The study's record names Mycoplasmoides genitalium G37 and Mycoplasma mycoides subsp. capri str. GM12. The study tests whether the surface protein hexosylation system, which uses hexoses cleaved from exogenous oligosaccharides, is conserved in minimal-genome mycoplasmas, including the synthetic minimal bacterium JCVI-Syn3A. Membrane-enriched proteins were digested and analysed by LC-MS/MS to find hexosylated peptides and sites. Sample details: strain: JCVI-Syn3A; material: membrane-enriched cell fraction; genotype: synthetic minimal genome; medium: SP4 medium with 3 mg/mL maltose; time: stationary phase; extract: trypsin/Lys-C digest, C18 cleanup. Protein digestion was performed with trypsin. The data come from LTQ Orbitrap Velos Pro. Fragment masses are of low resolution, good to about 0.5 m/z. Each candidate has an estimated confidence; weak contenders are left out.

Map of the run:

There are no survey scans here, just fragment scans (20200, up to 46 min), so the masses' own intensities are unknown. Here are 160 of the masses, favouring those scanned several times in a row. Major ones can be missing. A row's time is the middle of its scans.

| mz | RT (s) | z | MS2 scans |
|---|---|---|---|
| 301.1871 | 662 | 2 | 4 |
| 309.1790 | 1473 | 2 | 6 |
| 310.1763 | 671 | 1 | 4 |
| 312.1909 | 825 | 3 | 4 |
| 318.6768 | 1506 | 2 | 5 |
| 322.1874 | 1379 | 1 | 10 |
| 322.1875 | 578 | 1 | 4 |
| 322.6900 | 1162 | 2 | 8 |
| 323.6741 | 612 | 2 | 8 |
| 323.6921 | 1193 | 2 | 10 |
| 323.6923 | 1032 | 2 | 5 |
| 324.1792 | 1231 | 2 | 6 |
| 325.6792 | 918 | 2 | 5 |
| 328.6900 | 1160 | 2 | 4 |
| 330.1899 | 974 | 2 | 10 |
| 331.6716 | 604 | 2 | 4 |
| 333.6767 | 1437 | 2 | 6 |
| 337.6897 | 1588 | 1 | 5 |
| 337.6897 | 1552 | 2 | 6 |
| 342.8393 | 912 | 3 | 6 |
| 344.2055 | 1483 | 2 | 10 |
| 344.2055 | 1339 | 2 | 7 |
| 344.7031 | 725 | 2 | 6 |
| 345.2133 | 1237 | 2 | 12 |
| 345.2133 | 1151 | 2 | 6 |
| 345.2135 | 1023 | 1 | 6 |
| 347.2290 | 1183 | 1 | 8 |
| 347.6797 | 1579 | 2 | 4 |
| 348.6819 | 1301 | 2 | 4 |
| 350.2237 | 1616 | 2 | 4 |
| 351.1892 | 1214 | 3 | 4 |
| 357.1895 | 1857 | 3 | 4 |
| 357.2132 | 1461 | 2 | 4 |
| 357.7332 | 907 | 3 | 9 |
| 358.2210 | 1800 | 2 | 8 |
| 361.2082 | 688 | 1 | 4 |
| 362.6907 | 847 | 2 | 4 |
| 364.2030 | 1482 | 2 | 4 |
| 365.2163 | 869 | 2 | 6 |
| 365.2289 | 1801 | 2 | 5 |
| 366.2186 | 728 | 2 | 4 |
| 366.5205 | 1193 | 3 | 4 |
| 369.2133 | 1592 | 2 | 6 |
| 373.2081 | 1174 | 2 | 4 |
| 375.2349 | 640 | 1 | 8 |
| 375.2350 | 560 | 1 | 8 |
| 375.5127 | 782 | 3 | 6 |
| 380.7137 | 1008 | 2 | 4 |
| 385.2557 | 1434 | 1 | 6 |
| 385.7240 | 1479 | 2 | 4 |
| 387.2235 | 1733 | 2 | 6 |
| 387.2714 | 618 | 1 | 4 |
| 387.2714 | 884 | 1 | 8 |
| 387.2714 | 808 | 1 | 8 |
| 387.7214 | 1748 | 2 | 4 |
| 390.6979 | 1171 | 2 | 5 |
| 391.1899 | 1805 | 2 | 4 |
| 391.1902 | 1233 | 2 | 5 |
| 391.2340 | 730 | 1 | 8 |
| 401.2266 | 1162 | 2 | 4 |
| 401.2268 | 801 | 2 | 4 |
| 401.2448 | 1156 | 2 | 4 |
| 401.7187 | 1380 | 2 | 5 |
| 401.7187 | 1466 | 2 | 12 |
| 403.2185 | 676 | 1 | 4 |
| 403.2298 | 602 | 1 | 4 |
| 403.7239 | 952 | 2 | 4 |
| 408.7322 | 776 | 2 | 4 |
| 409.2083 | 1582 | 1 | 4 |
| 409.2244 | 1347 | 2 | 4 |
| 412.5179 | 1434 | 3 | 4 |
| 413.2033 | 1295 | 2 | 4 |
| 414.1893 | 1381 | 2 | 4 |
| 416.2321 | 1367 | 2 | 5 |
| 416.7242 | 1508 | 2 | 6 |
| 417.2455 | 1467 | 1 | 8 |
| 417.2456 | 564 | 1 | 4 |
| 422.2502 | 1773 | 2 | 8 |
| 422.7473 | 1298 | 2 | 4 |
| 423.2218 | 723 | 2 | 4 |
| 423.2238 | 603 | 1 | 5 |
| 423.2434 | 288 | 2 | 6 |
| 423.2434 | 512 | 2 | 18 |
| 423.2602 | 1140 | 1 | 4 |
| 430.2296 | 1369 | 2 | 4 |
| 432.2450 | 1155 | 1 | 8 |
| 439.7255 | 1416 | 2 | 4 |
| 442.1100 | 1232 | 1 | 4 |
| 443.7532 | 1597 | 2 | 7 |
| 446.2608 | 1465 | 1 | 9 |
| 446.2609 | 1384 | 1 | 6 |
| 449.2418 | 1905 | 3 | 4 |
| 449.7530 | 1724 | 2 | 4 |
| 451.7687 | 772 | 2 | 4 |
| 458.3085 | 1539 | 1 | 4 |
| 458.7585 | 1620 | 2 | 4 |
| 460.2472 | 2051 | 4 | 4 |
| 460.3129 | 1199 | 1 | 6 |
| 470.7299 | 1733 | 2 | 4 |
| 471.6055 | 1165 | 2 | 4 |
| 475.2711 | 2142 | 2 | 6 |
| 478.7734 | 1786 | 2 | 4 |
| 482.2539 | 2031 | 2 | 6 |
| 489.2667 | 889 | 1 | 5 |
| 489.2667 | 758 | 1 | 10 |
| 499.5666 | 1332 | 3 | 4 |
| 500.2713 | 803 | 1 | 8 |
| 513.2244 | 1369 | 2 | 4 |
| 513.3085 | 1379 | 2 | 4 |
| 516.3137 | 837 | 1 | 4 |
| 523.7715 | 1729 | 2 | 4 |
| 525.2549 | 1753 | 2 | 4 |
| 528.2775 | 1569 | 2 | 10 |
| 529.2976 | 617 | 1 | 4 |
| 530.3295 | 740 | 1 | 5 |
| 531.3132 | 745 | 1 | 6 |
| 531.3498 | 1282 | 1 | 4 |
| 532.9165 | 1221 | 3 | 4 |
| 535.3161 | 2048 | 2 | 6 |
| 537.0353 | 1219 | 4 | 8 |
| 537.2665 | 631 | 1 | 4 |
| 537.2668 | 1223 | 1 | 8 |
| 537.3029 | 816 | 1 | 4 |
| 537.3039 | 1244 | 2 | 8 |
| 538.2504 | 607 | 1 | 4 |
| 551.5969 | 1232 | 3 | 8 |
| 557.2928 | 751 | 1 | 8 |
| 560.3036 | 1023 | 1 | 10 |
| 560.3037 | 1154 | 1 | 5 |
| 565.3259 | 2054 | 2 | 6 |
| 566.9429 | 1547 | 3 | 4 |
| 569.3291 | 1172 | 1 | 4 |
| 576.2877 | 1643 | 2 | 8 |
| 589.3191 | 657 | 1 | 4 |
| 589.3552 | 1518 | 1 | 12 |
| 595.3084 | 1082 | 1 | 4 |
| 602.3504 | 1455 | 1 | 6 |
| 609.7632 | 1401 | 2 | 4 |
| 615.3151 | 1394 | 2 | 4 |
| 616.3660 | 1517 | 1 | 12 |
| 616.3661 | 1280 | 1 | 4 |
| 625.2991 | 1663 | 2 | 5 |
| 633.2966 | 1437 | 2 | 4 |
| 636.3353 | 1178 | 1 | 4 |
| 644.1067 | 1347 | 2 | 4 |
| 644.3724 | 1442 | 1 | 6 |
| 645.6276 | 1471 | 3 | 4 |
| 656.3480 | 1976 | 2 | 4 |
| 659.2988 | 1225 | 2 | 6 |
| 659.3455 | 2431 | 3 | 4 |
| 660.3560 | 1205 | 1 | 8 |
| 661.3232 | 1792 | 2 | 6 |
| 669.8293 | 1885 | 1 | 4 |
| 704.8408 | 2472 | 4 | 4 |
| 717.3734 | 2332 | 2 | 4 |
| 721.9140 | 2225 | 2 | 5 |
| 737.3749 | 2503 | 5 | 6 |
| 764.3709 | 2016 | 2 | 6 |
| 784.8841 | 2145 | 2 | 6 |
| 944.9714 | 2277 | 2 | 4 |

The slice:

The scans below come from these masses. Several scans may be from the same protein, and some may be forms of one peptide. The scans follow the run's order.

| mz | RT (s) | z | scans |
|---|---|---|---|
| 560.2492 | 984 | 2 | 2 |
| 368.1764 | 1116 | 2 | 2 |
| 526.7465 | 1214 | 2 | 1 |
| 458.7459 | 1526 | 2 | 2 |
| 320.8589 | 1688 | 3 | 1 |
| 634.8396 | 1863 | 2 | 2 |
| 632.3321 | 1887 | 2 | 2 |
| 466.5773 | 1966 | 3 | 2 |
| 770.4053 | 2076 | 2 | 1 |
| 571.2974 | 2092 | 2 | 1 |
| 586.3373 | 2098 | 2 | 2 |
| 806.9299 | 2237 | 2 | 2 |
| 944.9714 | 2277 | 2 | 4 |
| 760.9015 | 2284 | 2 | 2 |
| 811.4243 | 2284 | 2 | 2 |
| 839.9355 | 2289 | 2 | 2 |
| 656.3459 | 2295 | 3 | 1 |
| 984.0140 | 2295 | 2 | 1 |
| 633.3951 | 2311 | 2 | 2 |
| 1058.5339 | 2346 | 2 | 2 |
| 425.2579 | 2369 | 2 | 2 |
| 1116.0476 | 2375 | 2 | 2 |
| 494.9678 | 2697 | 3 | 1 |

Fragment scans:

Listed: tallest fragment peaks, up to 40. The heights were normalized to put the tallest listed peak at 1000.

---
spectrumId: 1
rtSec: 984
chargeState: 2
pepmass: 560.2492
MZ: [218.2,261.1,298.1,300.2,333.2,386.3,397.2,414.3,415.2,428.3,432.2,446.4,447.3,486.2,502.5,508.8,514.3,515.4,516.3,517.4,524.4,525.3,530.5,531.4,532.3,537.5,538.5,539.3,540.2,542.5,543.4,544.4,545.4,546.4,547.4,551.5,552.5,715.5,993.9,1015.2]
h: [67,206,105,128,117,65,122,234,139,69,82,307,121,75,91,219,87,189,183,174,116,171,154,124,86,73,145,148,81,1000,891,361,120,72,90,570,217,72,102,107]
Likeliest peptide: EIDNTDAEGR 60%
Marked peaks:
414.3  y4-18
432.2  y4
547.4  y5
551.5  precursor-18^2

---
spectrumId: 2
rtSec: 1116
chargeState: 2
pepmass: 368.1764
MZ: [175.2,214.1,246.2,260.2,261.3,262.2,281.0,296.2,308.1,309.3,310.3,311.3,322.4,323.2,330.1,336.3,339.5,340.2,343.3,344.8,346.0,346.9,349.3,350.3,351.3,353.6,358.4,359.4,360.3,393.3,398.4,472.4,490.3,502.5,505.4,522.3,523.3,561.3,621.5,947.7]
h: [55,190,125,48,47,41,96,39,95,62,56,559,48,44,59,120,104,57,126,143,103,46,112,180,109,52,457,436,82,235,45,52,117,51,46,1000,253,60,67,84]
Likeliest peptide: GGVEM[+15.9949]AR 99%
Marked peaks:
175.2  y1
214.1  b3
246.2  y2
311.3  y5^2
343.3  b4
393.3  y3
472.4  b5-18
490.3  b5
522.3  y4
523.3  y4 13C
561.3  b6
621.5  y5

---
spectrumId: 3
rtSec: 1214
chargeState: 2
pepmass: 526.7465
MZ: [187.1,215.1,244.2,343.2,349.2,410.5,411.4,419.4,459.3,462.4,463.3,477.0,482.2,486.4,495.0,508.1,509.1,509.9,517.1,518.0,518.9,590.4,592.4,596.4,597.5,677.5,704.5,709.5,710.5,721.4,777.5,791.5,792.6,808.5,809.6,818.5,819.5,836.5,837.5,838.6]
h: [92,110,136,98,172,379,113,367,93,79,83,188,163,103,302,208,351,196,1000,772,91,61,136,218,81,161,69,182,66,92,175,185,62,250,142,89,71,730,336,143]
Likeliest peptide: M[+15.9949]NNSQIMAK 99%
Marked peaks:
244.2  b2-18
349.2  y3
462.4  y4
463.3  b4
590.4  y5
677.5  y6
704.5  b6
791.5  y7
792.6  y7 13C
818.5  b7-17

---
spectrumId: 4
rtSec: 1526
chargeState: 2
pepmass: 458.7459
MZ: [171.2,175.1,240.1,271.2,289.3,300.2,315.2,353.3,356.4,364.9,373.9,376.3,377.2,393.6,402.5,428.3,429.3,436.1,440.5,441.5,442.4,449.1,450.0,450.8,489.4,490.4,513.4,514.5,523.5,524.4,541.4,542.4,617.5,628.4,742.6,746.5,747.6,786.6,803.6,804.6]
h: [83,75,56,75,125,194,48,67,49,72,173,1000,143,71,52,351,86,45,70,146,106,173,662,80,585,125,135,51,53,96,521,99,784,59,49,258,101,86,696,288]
Likeliest peptide: IGEQISNR 99%
Marked peaks:
171.2  b2
175.1  y1
271.2  y2-18
289.3  y2
300.2  b3
364.9  y6-18^2
373.9  y6^2
376.3  y3
377.2  y3 13C
428.3  b4
429.3  b4 13C
450.0  precursor-18^2
489.4  y4
490.4  y4 13C
513.4  a5
523.5  b5-18
524.4  b5-17
541.4  b5
542.4  b5 13C
617.5  y5
628.4  b6
742.6  b7
746.5  y6
747.6  y6 13C
803.6  y7
804.6  y7 13C

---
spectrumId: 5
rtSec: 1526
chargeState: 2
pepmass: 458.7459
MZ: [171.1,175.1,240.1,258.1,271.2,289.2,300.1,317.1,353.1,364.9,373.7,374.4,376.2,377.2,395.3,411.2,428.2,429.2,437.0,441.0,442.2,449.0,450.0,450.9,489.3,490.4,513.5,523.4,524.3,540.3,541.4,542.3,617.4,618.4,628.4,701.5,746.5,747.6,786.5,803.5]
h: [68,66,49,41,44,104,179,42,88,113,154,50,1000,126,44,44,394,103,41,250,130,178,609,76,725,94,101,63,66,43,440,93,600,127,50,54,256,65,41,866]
The same precursor as scan 4 and at about the same time. Shared peaks include that scan's y1, y2, y3, y4, y5, y6, y6^2 and y7.
Likeliest peptide: IGEQISNR 99%
Marked peaks:
171.1  b2
175.1  y1
271.2  y2-18
289.2  y2
300.1  b3
364.9  y6-18^2
373.7  y6^2
376.2  y3
377.2  y3 13C
411.2  b4-17
428.2  b4
429.2  b4 13C
450.0  precursor-18^2
489.3  y4
490.4  y4 13C
523.4  b5-18
524.3  b5-17
541.4  b5
542.3  b5 13C
617.4  y5
618.4  y5 13C
628.4  b6
746.5  y6
747.6  y6 13C
786.5  y7-17
803.5  y7

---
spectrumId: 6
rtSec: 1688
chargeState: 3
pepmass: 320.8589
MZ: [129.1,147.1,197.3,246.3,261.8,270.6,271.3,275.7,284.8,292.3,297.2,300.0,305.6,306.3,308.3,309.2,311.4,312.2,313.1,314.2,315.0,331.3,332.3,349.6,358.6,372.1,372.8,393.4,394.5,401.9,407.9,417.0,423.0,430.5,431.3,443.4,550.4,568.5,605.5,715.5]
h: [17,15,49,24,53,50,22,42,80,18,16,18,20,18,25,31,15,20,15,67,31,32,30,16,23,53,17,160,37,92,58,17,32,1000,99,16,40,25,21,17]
Likeliest peptide: TGRPGVFVK 99%
Marked peaks:
197.3  y3^2
246.3  y2
284.8  b6^2
358.6  b7^2
393.4  y3
394.5  y3 13C
401.9  y7^2
407.9  b8^2
430.5  y8^2
550.4  b6-18
568.5  b6

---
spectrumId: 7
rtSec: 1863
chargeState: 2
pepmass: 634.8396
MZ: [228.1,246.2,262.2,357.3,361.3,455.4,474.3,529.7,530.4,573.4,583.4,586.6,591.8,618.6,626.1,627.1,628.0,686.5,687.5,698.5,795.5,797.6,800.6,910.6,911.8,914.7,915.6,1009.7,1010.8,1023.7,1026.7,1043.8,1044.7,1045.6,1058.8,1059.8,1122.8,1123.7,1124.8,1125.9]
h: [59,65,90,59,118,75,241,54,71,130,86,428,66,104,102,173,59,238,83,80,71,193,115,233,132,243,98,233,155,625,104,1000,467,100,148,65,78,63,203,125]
Likeliest peptide: PIDEKPDLDVK 99%
Marked peaks:
228.1  y2-18
246.2  y2
361.3  y3
455.4  b4
474.3  y4
583.4  b5
586.6  y10^2
626.1  precursor-18^2
686.5  y6
687.5  y6 13C
795.5  b7
797.6  y7-17
1023.7  b9
1058.8  y9
1059.8  y9 13C
1122.8  b10
1123.7  b10 13C

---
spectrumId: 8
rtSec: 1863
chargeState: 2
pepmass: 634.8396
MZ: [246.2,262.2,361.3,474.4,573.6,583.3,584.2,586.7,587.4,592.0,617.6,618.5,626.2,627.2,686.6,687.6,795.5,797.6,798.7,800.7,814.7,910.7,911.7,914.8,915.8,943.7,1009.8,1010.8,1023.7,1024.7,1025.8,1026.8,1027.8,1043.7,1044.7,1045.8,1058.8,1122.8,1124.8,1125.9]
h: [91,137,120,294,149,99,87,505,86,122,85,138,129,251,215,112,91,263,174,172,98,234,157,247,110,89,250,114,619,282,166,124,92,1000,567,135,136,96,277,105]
Same precursor as scan 7 and at about the same time. Shared peaks include that scan's b9, b10, y2, y3, y4, y6, y9 and y10^2.
Likeliest peptide: PIDEKPDLDVK 99%
Marked peaks:
246.2  y2
361.3  y3
474.4  y4
583.3  b5
586.7  y10^2
626.2  precursor-18^2
686.6  y6
687.6  y6 13C
795.5  b7
797.6  y7-17
798.7  y7-17 13C
814.7  y7
943.7  y8
1023.7  b9
1024.7  b9 13C
1058.8  y9
1122.8  b10

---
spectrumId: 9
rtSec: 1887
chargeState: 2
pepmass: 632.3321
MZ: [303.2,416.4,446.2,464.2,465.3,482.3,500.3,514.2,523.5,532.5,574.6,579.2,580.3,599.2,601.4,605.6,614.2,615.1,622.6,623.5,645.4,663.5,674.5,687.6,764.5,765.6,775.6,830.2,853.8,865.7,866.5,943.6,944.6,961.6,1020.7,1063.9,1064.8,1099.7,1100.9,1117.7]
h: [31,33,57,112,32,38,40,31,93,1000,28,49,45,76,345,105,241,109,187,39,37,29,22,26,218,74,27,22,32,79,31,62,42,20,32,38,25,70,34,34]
Likeliest peptide: EAPTTYGQIGVK 99%
Marked peaks:
303.2  y3
416.4  y4
482.3  b5-18
500.3  b5
523.5  y10-18^2
532.5  y10^2
601.4  y6
645.4  b6-18
663.5  b6
764.5  y7
765.6  y7 13C
865.7  y8
866.5  y8 13C
943.6  b9-18
961.6  b9
1063.9  y10
1064.8  y10 13C
1099.7  b11-18
1100.9  b11-18 13C

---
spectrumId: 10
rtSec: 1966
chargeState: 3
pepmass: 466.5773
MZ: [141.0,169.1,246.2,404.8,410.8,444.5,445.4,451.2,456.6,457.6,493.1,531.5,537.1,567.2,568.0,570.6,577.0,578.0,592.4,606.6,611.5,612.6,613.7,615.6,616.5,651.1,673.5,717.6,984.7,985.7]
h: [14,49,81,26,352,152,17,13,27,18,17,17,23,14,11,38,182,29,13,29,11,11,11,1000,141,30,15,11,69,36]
Likeliest peptide: PAPATTFTHLDAR 99%
Marked peaks:
169.1  b2
246.2  y2
410.8  y11^3
577.0  b11^2
606.6  y11-18^2
615.6  y11^2
651.1  y12^2

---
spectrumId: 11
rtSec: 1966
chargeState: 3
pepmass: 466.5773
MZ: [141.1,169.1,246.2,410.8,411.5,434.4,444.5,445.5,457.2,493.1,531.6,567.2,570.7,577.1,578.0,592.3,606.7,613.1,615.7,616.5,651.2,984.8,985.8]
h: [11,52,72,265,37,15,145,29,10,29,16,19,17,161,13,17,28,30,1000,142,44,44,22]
The same precursor as scan 10 and at about the same time. Shared peaks include that scan's b2, b11^2, y2, y11^2, y11^3 and y12^2.
Likeliest peptide: PAPATTFTHLDAR 90%
Marked peaks:
169.1  b2
246.2  y2
410.8  y11^3
577.1  b11^2
615.7  y11^2
651.2  y12^2

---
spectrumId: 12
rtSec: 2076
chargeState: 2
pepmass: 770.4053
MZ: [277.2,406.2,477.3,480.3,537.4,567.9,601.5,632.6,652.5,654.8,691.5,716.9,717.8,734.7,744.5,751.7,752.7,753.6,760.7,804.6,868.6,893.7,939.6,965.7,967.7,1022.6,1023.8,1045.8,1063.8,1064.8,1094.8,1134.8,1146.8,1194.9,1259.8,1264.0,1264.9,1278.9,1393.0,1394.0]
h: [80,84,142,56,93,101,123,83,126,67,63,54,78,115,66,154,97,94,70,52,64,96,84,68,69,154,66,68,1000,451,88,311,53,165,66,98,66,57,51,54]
Against scan 9, this peptide measures about 276.15 Da heavier. The peaks in common include that scan's y6 and y10. Moved by the same mass: that scan's b6 to 939.6 (b8 here).
Likeliest peptide: LYEAPTTYGQIGVK 80%
Marked peaks:
277.2  b2
406.2  b3
477.3  b4
567.9  y11^2
601.5  y6
632.6  y12^2
939.6  b8
1045.8  y10-18
1063.8  y10
1064.8  y10 13C
1134.8  y11
1264.0  y12
1264.9  y12 13C
1394.0  b13

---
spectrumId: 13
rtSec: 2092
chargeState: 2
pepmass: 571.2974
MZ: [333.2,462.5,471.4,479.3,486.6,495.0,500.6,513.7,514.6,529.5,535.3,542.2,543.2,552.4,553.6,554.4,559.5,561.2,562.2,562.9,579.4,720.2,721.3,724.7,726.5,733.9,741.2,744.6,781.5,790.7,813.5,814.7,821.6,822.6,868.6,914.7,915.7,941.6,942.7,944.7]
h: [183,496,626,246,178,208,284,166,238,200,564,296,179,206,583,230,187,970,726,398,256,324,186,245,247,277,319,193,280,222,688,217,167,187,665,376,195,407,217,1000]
Likeliest peptide: LSQSFFVGEK 99%
Marked peaks:
333.2  y3
471.4  y8^2
579.4  y5
726.5  y6
813.5  y7
814.7  y7 13C
941.6  y8
942.7  y8 13C

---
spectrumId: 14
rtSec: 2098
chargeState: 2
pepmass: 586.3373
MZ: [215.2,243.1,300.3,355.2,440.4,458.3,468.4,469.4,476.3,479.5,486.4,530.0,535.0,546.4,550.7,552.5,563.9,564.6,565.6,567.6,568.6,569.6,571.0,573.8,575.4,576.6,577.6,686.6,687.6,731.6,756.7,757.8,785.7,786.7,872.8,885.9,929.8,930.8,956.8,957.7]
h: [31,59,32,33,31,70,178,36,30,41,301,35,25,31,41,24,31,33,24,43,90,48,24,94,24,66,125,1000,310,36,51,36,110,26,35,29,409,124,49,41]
Likeliest peptide: LEGSVPLSTLR 99%
Marked peaks:
215.2  a2
243.1  b2
300.3  b3
468.4  b5-18
469.4  b5-18 13C
476.3  y4
486.4  b5
530.0  y10^2
577.6  precursor-18^2
686.6  y6
687.6  y6 13C
785.7  y7
786.7  y7 13C
872.8  y8
929.8  y9
930.8  y9 13C

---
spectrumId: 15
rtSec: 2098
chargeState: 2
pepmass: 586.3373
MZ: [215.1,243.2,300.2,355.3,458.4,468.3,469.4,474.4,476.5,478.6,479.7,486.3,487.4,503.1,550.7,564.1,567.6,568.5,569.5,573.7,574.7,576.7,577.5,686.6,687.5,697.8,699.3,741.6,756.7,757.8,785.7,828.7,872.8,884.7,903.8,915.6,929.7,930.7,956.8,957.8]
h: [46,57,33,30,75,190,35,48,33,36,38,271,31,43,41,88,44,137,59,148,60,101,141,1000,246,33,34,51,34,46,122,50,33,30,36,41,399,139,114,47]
Same precursor as scan 14 and at about the same time. Recurring here: that scan's b2, b3, b5, y4, y6, y7, y8 and y9.
Likeliest peptide: LEGSVPLSTLR 99%
Marked peaks:
243.2  b2
300.2  b3
468.3  b5-18
476.5  y4
486.3  b5
487.4  b5 13C
577.5  precursor-18^2
686.6  y6
687.5  y6 13C
785.7  y7
872.8  y8
884.7  b9
929.7  y9
930.7  y9 13C

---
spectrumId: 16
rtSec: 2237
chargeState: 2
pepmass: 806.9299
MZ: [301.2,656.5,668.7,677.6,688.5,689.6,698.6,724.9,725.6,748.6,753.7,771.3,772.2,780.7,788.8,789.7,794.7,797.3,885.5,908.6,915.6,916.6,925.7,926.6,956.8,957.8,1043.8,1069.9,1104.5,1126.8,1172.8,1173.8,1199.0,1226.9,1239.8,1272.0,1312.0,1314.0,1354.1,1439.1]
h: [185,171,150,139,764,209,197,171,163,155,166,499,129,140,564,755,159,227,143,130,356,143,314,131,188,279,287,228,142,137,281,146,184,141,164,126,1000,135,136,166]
Likeliest peptide: VLEVEQNIGDEIVR 99%
Marked peaks:
688.5  y6
689.6  y6 13C
698.6  b6
748.6  y13-18^2
794.7  b7-18
908.6  b8-17
915.6  y8
916.6  y8 13C
925.7  b8
926.6  b8 13C
1043.8  y9
1172.8  y10
1173.8  y10 13C
1226.9  b11

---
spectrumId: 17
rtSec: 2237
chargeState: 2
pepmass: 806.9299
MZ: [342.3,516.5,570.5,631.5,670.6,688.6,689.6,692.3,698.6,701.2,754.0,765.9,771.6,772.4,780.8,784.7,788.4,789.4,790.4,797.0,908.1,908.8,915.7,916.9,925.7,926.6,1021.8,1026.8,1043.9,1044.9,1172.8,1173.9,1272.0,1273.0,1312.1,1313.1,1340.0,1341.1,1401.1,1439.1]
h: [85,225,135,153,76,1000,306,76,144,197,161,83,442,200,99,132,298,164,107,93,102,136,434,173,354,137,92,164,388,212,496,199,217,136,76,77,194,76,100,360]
Same precursor as scan 16 and at about the same time. Shared peaks include that scan's b6, b8, y6, y8, y9 and y10.
Likeliest peptide: VLEVEQNIGDEIVR 99%
Marked peaks:
342.3  b3
516.5  y4
570.5  b5
631.5  y5
688.6  y6
689.6  y6 13C
692.3  y12-18^2
698.6  b6
701.2  y12^2
915.7  y8
916.9  y8 13C
925.7  b8
926.6  b8 13C
1026.8  y9-17
1043.9  y9
1044.9  y9 13C
1172.8  y10
1173.9  y10 13C
1272.0  y11
1273.0  y11 13C
1312.1  a12
1340.0  b12
1341.1  b12 13C
1401.1  y12
1439.1  b13

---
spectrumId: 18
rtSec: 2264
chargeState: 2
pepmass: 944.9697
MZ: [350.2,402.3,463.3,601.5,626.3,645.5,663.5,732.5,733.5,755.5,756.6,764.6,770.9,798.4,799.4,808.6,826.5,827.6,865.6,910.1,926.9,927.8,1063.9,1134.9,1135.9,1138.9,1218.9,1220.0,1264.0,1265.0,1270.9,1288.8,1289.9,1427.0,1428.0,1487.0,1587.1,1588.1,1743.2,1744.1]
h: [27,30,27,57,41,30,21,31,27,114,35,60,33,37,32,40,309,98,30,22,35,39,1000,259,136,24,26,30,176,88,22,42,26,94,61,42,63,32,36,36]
Compared with scan 9, the neutral mass is about 625.28 Da heavier. Recurring here: that scan's y6, y7, y8 and y10. Shifted by that mass: that scan's b6 to 1288.8 (b11 here), b9 to 1587.1 (b14 here).
Likeliest peptide: DYALYEAPTTYGQIGVK 99%
Marked peaks:
350.2  b3
463.3  b4
601.5  y6
626.3  b5
755.5  b6
756.6  b6 13C
764.6  y7
770.9  y14^2
808.6  b7-18
826.5  b7
827.6  b7 13C
865.6  y8
1063.9  y10
1134.9  y11
1135.9  y11 13C
1264.0  y12
1265.0  y12 13C
1270.9  b11-18
1288.8  b11
1289.9  b11 13C
1427.0  y13
1428.0  y13 13C
1587.1  b14
1588.1  b14 13C
1743.2  b16
1744.1  b16 13C

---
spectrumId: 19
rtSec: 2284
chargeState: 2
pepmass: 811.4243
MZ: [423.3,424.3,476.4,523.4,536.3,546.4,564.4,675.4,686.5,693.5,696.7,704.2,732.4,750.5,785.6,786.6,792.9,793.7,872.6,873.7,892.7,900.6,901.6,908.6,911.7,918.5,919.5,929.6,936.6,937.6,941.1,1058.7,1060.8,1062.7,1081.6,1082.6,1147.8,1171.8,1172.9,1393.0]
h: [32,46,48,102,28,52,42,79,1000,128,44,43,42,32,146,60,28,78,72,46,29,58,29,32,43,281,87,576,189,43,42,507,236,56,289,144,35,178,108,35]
Compared with scan 14, the neutral mass is about 450.17 Da heavier. The peaks in common include that scan's y4, y6, y7, y8 and y9. Moved by the same mass: that scan's b2 to 693.5 (b6 here), b3 to 750.5 (b7 here), b5 to 936.6 (b9 here).
Likeliest peptide: TEGYLEGSVPLSTLR 99%
Marked peaks:
423.3  a4
476.4  y4
536.3  a5
546.4  b5-18
564.4  b5
675.4  b6-18
686.5  y6
693.5  b6
696.7  y13^2
732.4  b7-18
750.5  b7
785.6  y7
786.6  y7 13C
872.6  y8
873.7  y8 13C
908.6  a9
911.7  y9-18
918.5  b9-18
919.5  b9-18 13C
929.6  y9
936.6  b9
937.6  b9 13C
1058.7  y10
1171.8  y11
1172.9  y11 13C

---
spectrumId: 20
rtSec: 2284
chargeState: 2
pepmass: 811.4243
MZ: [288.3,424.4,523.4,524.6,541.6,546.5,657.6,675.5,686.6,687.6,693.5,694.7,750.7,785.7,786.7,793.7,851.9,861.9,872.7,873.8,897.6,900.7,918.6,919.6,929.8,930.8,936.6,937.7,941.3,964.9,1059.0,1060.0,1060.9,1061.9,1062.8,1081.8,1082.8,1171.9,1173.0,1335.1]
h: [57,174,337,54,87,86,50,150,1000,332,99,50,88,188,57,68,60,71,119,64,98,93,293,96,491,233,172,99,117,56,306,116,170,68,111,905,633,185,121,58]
The same precursor as scan 19 and at about the same time. The peaks in common include scan 19's b6, b9, y6, y7, y8, y9, y10 and y11.
Likeliest peptide: TEGYLEGSVPLSTLR 99%
Marked peaks:
546.5  b5-18
675.5  b6-18
686.6  y6
687.6  y6 13C
693.5  b6
694.7  b6 13C
785.7  y7
786.7  y7 13C
872.7  y8
873.8  y8 13C
918.6  b9-18
919.6  b9-18 13C
929.8  y9
930.8  y9 13C
936.6  b9
937.7  b9 13C
1059.0  y10
1060.0  y10 13C
1171.9  y11
1173.0  y11 13C

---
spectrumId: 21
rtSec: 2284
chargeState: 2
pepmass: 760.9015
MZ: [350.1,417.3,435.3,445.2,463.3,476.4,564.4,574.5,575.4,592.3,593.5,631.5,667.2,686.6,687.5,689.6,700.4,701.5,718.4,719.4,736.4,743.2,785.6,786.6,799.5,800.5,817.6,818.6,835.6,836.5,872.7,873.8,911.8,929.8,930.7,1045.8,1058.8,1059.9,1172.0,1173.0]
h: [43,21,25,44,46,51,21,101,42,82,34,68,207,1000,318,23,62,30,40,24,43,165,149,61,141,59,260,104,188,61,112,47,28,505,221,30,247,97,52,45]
Relative to scan 19, the neutral mass is about 101.05 Da lighter. Shared peaks include scan 19's y4, y6, y7, y8, y9, y10 and y11. Moved by the same mass: scan 19's b5 to 463.3 (b4 here), b6 to 592.3 (b5 here), b9 to 835.6 (b8 here).
Likeliest peptide: EGYLEGSVPLSTLR 99%
Marked peaks:
350.1  b3
435.3  a4
445.2  b4-18
463.3  b4
476.4  y4
564.4  a5
574.5  b5-18
575.4  b5-18 13C
592.3  b5
593.5  b5 13C
631.5  b6-18
686.6  y6
687.5  y6 13C
718.4  b7-18
719.4  b7-18 13C
736.4  b7
785.6  y7
786.6  y7 13C
817.6  b8-18
818.6  b8-18 13C
835.6  b8
836.5  b8 13C
872.7  y8
873.8  y8 13C
911.8  y9-18
929.8  y9
930.7  y9 13C
1045.8  b10
1058.8  y10
1059.9  y10 13C
1172.0  y11
1173.0  y11 13C

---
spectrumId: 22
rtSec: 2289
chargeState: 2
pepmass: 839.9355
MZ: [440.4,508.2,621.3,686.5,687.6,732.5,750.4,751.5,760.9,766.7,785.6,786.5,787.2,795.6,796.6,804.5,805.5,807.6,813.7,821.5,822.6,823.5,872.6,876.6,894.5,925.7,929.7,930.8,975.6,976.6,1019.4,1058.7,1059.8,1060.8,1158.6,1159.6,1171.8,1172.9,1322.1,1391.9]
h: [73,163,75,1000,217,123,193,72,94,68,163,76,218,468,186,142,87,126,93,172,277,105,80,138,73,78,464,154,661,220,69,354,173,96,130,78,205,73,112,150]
Relative to scan 19, this peptide measures about 57.02 Da heavier. Recurring here: scan 19's y6, y7, y8, y9, y10 and y11. Moved by the same mass: scan 19's b5 to 621.3, b6 to 750.4, b7 to 807.6.
Likeliest peptide: [+57.0215]-TEGYLEGSVPLSTLR 80%
Marked peaks:
508.2  b4
621.3  b5
686.5  y6
687.6  y6 13C
732.5  b6-18
750.4  b6
751.5  b6 13C
785.6  y7
786.5  y7 13C
807.6  b7
872.6  y8
876.6  b8-18
894.5  b8
929.7  y9
930.8  y9 13C
975.6  b9-18
976.6  b9-18 13C
1058.7  y10
1059.8  y10 13C
1171.8  y11
1172.9  y11 13C
1391.9  y13

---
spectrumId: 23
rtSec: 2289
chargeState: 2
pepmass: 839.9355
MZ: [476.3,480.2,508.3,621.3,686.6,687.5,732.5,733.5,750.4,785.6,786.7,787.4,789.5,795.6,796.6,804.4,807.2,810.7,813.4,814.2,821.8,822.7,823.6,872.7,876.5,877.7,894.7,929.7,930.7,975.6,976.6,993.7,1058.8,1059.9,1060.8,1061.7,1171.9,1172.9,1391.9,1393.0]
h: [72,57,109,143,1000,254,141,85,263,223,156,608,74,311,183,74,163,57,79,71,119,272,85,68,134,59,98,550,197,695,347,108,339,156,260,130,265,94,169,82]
Against scan 19, this peptide measures about 57.02 Da heavier. The peaks in common include that scan's y4, y6, y7, y8, y9, y10 and y11. Shifted by that mass: scan 19's b5 to 621.3, b6 to 750.4.
Likeliest peptide: [+57.0215]-TEGYLEGSVPLSTLR 55%; alternatively TE[+57.0215]GYLEGSVPLSTLR 15%
The peaks do not settle the modification site.
Marked peaks (top candidate):
476.3  y4
480.2  a4
508.3  b4
621.3  b5
686.6  y6
687.5  y6 13C
732.5  b6-18
733.5  b6-18 13C
750.4  b6
785.6  y7
789.5  b7-18
872.7  y8
876.5  b8-18
877.7  b8-18 13C
929.7  y9
930.7  y9 13C
975.6  b9-18
976.6  b9-18 13C
1058.8  y10
1059.9  y10 13C
1171.9  y11
1172.9  y11 13C
1391.9  y13
1393.0  y13 13C

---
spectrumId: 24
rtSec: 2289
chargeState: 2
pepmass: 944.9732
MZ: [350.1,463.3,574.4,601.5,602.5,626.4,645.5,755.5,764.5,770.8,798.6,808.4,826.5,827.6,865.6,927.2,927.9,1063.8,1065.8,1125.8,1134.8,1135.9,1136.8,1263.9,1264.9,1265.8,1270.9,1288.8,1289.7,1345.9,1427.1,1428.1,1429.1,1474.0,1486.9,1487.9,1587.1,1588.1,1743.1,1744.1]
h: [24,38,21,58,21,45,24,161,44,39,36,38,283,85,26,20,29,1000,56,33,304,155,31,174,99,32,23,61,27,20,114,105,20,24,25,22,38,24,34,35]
The same precursor as scan 18 and at about the same time. Recurring here: that scan's y6, y7, y8, y10, y11, y12, y13 and y14^2.
Likeliest peptide: DYALYEAPTTYGQIGVK 99%
Marked peaks:
350.1  b3
463.3  b4
601.5  y6
602.5  y6 13C
626.4  b5
755.5  b6
764.5  y7
770.8  y14^2
798.6  a7
808.4  b7-18
826.5  b7
827.6  b7 13C
865.6  y8
1063.8  y10
1125.8  b10
1134.8  y11
1135.9  y11 13C
1263.9  y12
1264.9  y12 13C
1270.9  b11-18
1288.8  b11
1289.7  b11 13C
1345.9  b12
1427.1  y13
1428.1  y13 13C
1474.0  b13
1587.1  b14
1588.1  b14 13C
1743.1  b16
1744.1  b16 13C

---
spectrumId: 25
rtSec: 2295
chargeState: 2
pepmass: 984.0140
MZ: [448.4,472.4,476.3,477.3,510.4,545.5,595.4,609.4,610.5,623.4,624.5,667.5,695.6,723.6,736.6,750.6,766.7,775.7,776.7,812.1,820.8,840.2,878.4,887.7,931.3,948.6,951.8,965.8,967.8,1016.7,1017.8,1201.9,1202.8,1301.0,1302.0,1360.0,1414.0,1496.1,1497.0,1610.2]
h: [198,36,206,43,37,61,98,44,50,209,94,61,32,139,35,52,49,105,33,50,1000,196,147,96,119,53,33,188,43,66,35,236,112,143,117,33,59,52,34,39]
Likeliest peptide: VLDPEIVGQEHYDIALR 99%
Marked peaks:
472.4  y4
667.5  b6
750.6  y6
766.7  b7
820.8  y14^2
878.4  y15^2
887.7  y7
951.8  b9
1016.7  y8
1017.8  y8 13C
1201.9  y10
1202.8  y10 13C
1301.0  y11
1302.0  y11 13C
1414.0  y12
1496.1  b13
1497.0  b13 13C

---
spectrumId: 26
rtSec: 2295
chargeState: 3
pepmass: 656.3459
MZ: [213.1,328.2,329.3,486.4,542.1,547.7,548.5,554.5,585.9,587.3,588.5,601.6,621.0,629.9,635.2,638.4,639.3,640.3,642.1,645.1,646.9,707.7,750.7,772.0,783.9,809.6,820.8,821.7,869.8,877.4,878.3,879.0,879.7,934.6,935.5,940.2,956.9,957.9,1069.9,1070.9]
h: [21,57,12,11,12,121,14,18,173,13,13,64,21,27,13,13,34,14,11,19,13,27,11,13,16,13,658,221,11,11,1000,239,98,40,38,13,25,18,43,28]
Likeliest peptide: VLDPEIVGQEHYDIALR 99%
Marked peaks:
213.1  b2
328.2  b3
547.7  y14^3
585.9  y15^3
601.6  y10^2
639.3  a6
707.7  y12^2
820.8  y14^2
878.3  y15^2

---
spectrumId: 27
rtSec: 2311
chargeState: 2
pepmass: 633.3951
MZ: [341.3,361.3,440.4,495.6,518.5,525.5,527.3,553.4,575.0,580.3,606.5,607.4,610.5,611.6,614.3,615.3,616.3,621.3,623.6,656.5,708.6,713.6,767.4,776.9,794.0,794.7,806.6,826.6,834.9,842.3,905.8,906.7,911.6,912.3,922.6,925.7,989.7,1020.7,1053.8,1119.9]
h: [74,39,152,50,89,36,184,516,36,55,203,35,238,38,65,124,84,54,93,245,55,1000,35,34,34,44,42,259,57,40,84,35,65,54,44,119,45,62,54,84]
Likeliest peptide: VIQVLGPVVDVK 99%
Marked peaks:
341.3  b3
361.3  y3
440.4  b4
518.5  y10-18^2
525.5  a5
527.3  y10^2
553.4  b5
575.0  y11-18^2
610.5  b6
611.6  b6 13C
656.5  y6
713.6  y7
806.6  b8
826.6  y8
905.8  b9
906.7  b9 13C
925.7  y9
1020.7  b10
1053.8  y10
1119.9  b11

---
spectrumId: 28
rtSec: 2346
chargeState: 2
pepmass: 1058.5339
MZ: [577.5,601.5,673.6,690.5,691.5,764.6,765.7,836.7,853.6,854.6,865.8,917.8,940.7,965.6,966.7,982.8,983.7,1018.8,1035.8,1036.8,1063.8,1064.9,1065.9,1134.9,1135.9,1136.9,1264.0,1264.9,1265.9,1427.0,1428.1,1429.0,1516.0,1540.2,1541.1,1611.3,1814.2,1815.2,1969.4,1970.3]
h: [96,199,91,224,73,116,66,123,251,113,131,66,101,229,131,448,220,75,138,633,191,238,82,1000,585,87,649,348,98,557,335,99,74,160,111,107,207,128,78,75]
Relative to scan 24, the neutral mass is about 227.12 Da heavier. Shared peaks include that scan's y6, y7, y8, y10, y11, y12 and y13. Moved by the same mass: scan 24's b3 to 577.5 (b5 here), b4 to 690.5 (b6 here), b5 to 853.6 (b7 here), b6 to 982.8 (b8 here), b11 to 1516.0 (b13 here).
Likeliest peptide: NIDYALYEAPTTYGQIGVK 99%
Marked peaks:
577.5  b5
601.5  y6
673.6  b6-17
690.5  b6
691.5  b6 13C
764.6  y7
765.7  y7 13C
836.7  b7-17
853.6  b7
854.6  b7 13C
865.8  y8
965.6  b8-17
982.8  b8
983.7  b8 13C
1035.8  b9-18
1036.8  b9-17
1063.8  y10
1134.9  y11
1135.9  y11 13C
1264.0  y12
1264.9  y12 13C
1427.0  y13
1428.1  y13 13C
1516.0  b13
1540.2  y14
1541.1  y14 13C
1611.3  y15
1814.2  b16
1815.2  b16 13C

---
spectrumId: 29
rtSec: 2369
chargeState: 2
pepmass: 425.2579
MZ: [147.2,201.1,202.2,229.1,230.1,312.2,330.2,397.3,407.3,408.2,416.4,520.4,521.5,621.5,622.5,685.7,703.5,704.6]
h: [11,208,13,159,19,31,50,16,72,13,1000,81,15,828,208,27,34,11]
Likeliest peptide: DLTLFIK 98%
Marked peaks:
147.2  y1
201.1  a2
229.1  b2
312.2  b3-18
330.2  b3
407.3  y3
408.2  y3 13C
416.4  precursor-18^2
520.4  y4
521.5  y4 13C
621.5  y5
622.5  y5 13C
703.5  b6
704.6  b6 13C

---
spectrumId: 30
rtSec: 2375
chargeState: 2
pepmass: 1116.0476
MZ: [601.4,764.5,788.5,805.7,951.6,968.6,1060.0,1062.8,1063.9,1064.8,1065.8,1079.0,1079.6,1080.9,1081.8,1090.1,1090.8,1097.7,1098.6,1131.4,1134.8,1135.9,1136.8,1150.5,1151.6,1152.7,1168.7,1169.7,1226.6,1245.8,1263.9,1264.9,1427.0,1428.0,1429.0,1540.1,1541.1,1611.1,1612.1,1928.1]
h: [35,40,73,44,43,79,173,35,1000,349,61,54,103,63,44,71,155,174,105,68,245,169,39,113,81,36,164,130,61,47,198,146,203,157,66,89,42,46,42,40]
Compared with scan 28, the neutral mass is about 115.03 Da heavier. The peaks in common include that scan's y6, y7, y10, y11, y12, y13, y14 and y15. Moved by the same mass: scan 28's b6 to 805.7 (b7 here), b7 to 968.6 (b8 here), b8 to 1097.7 (b9 here).
Likeliest peptide: NN[+0.9840]IDYALYEAPTTYGQIGVK 55%; alternatively N[+0.9840]NIDYALYEAPTTYGQIGVK 30%
The peaks do not settle the modification site.
Marked peaks (top candidate):
601.4  y6
764.5  y7
788.5  b7-17
805.7  b7
951.6  b8-17
968.6  b8
1063.9  y10
1064.8  y10 13C
1079.6  b9-18
1080.9  b9-17
1081.8  b9-17 13C
1097.7  b9
1098.6  b9 13C
1134.8  y11
1135.9  y11 13C
1150.5  b10-18
1151.6  b10-18 13C
1168.7  b10
1169.7  b10 13C
1245.8  y12-18
1263.9  y12
1264.9  y12 13C
1427.0  y13
1428.0  y13 13C
1540.1  y14
1541.1  y14 13C
1611.1  y15
1612.1  y15 13C

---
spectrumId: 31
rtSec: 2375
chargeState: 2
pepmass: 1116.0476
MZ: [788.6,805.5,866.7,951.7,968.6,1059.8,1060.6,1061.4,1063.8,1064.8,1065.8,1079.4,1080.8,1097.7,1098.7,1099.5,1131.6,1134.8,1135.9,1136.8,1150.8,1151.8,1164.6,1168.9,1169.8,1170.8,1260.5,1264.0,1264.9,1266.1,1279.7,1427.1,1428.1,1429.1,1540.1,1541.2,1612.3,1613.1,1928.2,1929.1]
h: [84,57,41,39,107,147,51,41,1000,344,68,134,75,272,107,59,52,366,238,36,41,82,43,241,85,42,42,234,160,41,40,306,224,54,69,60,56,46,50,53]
Likeliest peptide: NN[+0.9840]IDYALYEAPTTYGQIGVK 45%; alternatively N[+0.9840]NIDYALYEAPTTYGQIGVK 40%
The peaks do not settle the modification site.
Marked peaks (top candidate):
788.6  b7-17
805.5  b7
951.7  b8-17
968.6  b8
1063.8  y10
1064.8  y10 13C
1080.8  b9-17
1097.7  b9
1098.7  b9 13C
1134.8  y11
1135.9  y11 13C
1150.8  b10-18
1151.8  b10-17
1168.9  b10
1169.8  b10 13C
1264.0  y12
1264.9  y12 13C
1427.1  y13
1428.1  y13 13C
1540.1  y14
1541.2  y14 13C

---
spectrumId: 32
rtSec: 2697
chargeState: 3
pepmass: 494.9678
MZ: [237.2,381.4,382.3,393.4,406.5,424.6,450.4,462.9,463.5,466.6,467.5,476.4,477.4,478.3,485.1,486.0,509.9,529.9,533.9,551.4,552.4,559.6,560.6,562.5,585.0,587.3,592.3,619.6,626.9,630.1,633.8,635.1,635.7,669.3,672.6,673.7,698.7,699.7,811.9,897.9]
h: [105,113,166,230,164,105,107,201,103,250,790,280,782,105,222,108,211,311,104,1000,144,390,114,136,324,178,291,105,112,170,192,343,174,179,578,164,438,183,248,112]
Likeliest peptide: TILIQELINNIAK 90%
Marked peaks:
393.4  y7^2
406.5  b7^2
462.9  b8^2
559.6  y5
560.6  y5 13C
633.8  b11^2
635.1  y11^2
669.3  b12^2
672.6  y6
673.7  y6 13C
698.7  b6
699.7  b6 13C
811.9  b7

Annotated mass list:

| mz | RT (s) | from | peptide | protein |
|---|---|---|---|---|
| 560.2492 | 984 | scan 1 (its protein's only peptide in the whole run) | EIDNTDAEGR (uncertain) | Probable cytosol aminopeptidase (A0AAE5HFI7), if the peptide is right (rests on one peptide) |
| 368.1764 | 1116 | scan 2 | GGVEM[+15.9949]AR | rpsC |
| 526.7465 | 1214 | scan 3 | M[+15.9949]NNSQIMAK | rpsC |
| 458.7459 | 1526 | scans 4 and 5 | IGEQISNR | rpsC |
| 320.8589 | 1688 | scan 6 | TGRPGVFVK | atpD |
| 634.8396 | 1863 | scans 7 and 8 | PIDEKPDLDVK | atpD |
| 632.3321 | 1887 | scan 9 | EAPTTYGQIGVK | rpsC |
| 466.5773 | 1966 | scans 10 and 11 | PAPATTFTHLDAR | atpD |
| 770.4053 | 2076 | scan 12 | LYEAPTTYGQIGVK (uncertain) | rpsC, if the peptide is right |
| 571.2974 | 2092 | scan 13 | LSQSFFVGEK | atpD |
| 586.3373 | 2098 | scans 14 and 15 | LEGSVPLSTLR | rpsC |
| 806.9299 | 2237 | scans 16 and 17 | VLEVEQNIGDEIVR | atpD |
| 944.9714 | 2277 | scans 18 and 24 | DYALYEAPTTYGQIGVK | rpsC |
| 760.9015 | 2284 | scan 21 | EGYLEGSVPLSTLR | rpsC |
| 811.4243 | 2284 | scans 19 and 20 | TEGYLEGSVPLSTLR | rpsC |
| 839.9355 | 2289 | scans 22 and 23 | [+57.0215]-TEGYLEGSVPLSTLR (uncertain) | rpsC, if the peptide is right |
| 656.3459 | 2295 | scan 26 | VLDPEIVGQEHYDIALR | atpD |
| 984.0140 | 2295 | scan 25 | VLDPEIVGQEHYDIALR | atpD |
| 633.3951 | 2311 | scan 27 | VIQVLGPVVDVK | a variant or close relative of atpD |
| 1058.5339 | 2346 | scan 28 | NIDYALYEAPTTYGQIGVK | rpsC |
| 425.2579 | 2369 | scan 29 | DLTLFIK | rpsC |
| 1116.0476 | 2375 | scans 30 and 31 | NN[+0.9840]IDYALYEAPTTYGQIGVK (site uncertain) | rpsC |
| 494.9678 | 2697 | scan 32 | TILIQELINNIAK | atpD |

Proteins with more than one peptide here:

- Scans 2, 3, 4, 5, 9, 14, 15, 18, 19, 20, 21, 24, 28, 29, 30 and 31: 11 peptides of Small ribosomal subunit protein uS3 (rpsC, Q6MSN1, Mycoplasma mycoides). These scans cover residues 63-69, 123-130, 161-202 and 216-224 of its 233 residues. Scans 12, 22 and 23 may belong here too.
- Scans 6, 7, 8, 10, 11, 13, 16, 17, 25, 26, 27 and 32: 8 peptides of ATP synthase subunit beta (atpD, Q6MS94, Mycoplasma mycoides) or of its close relatives.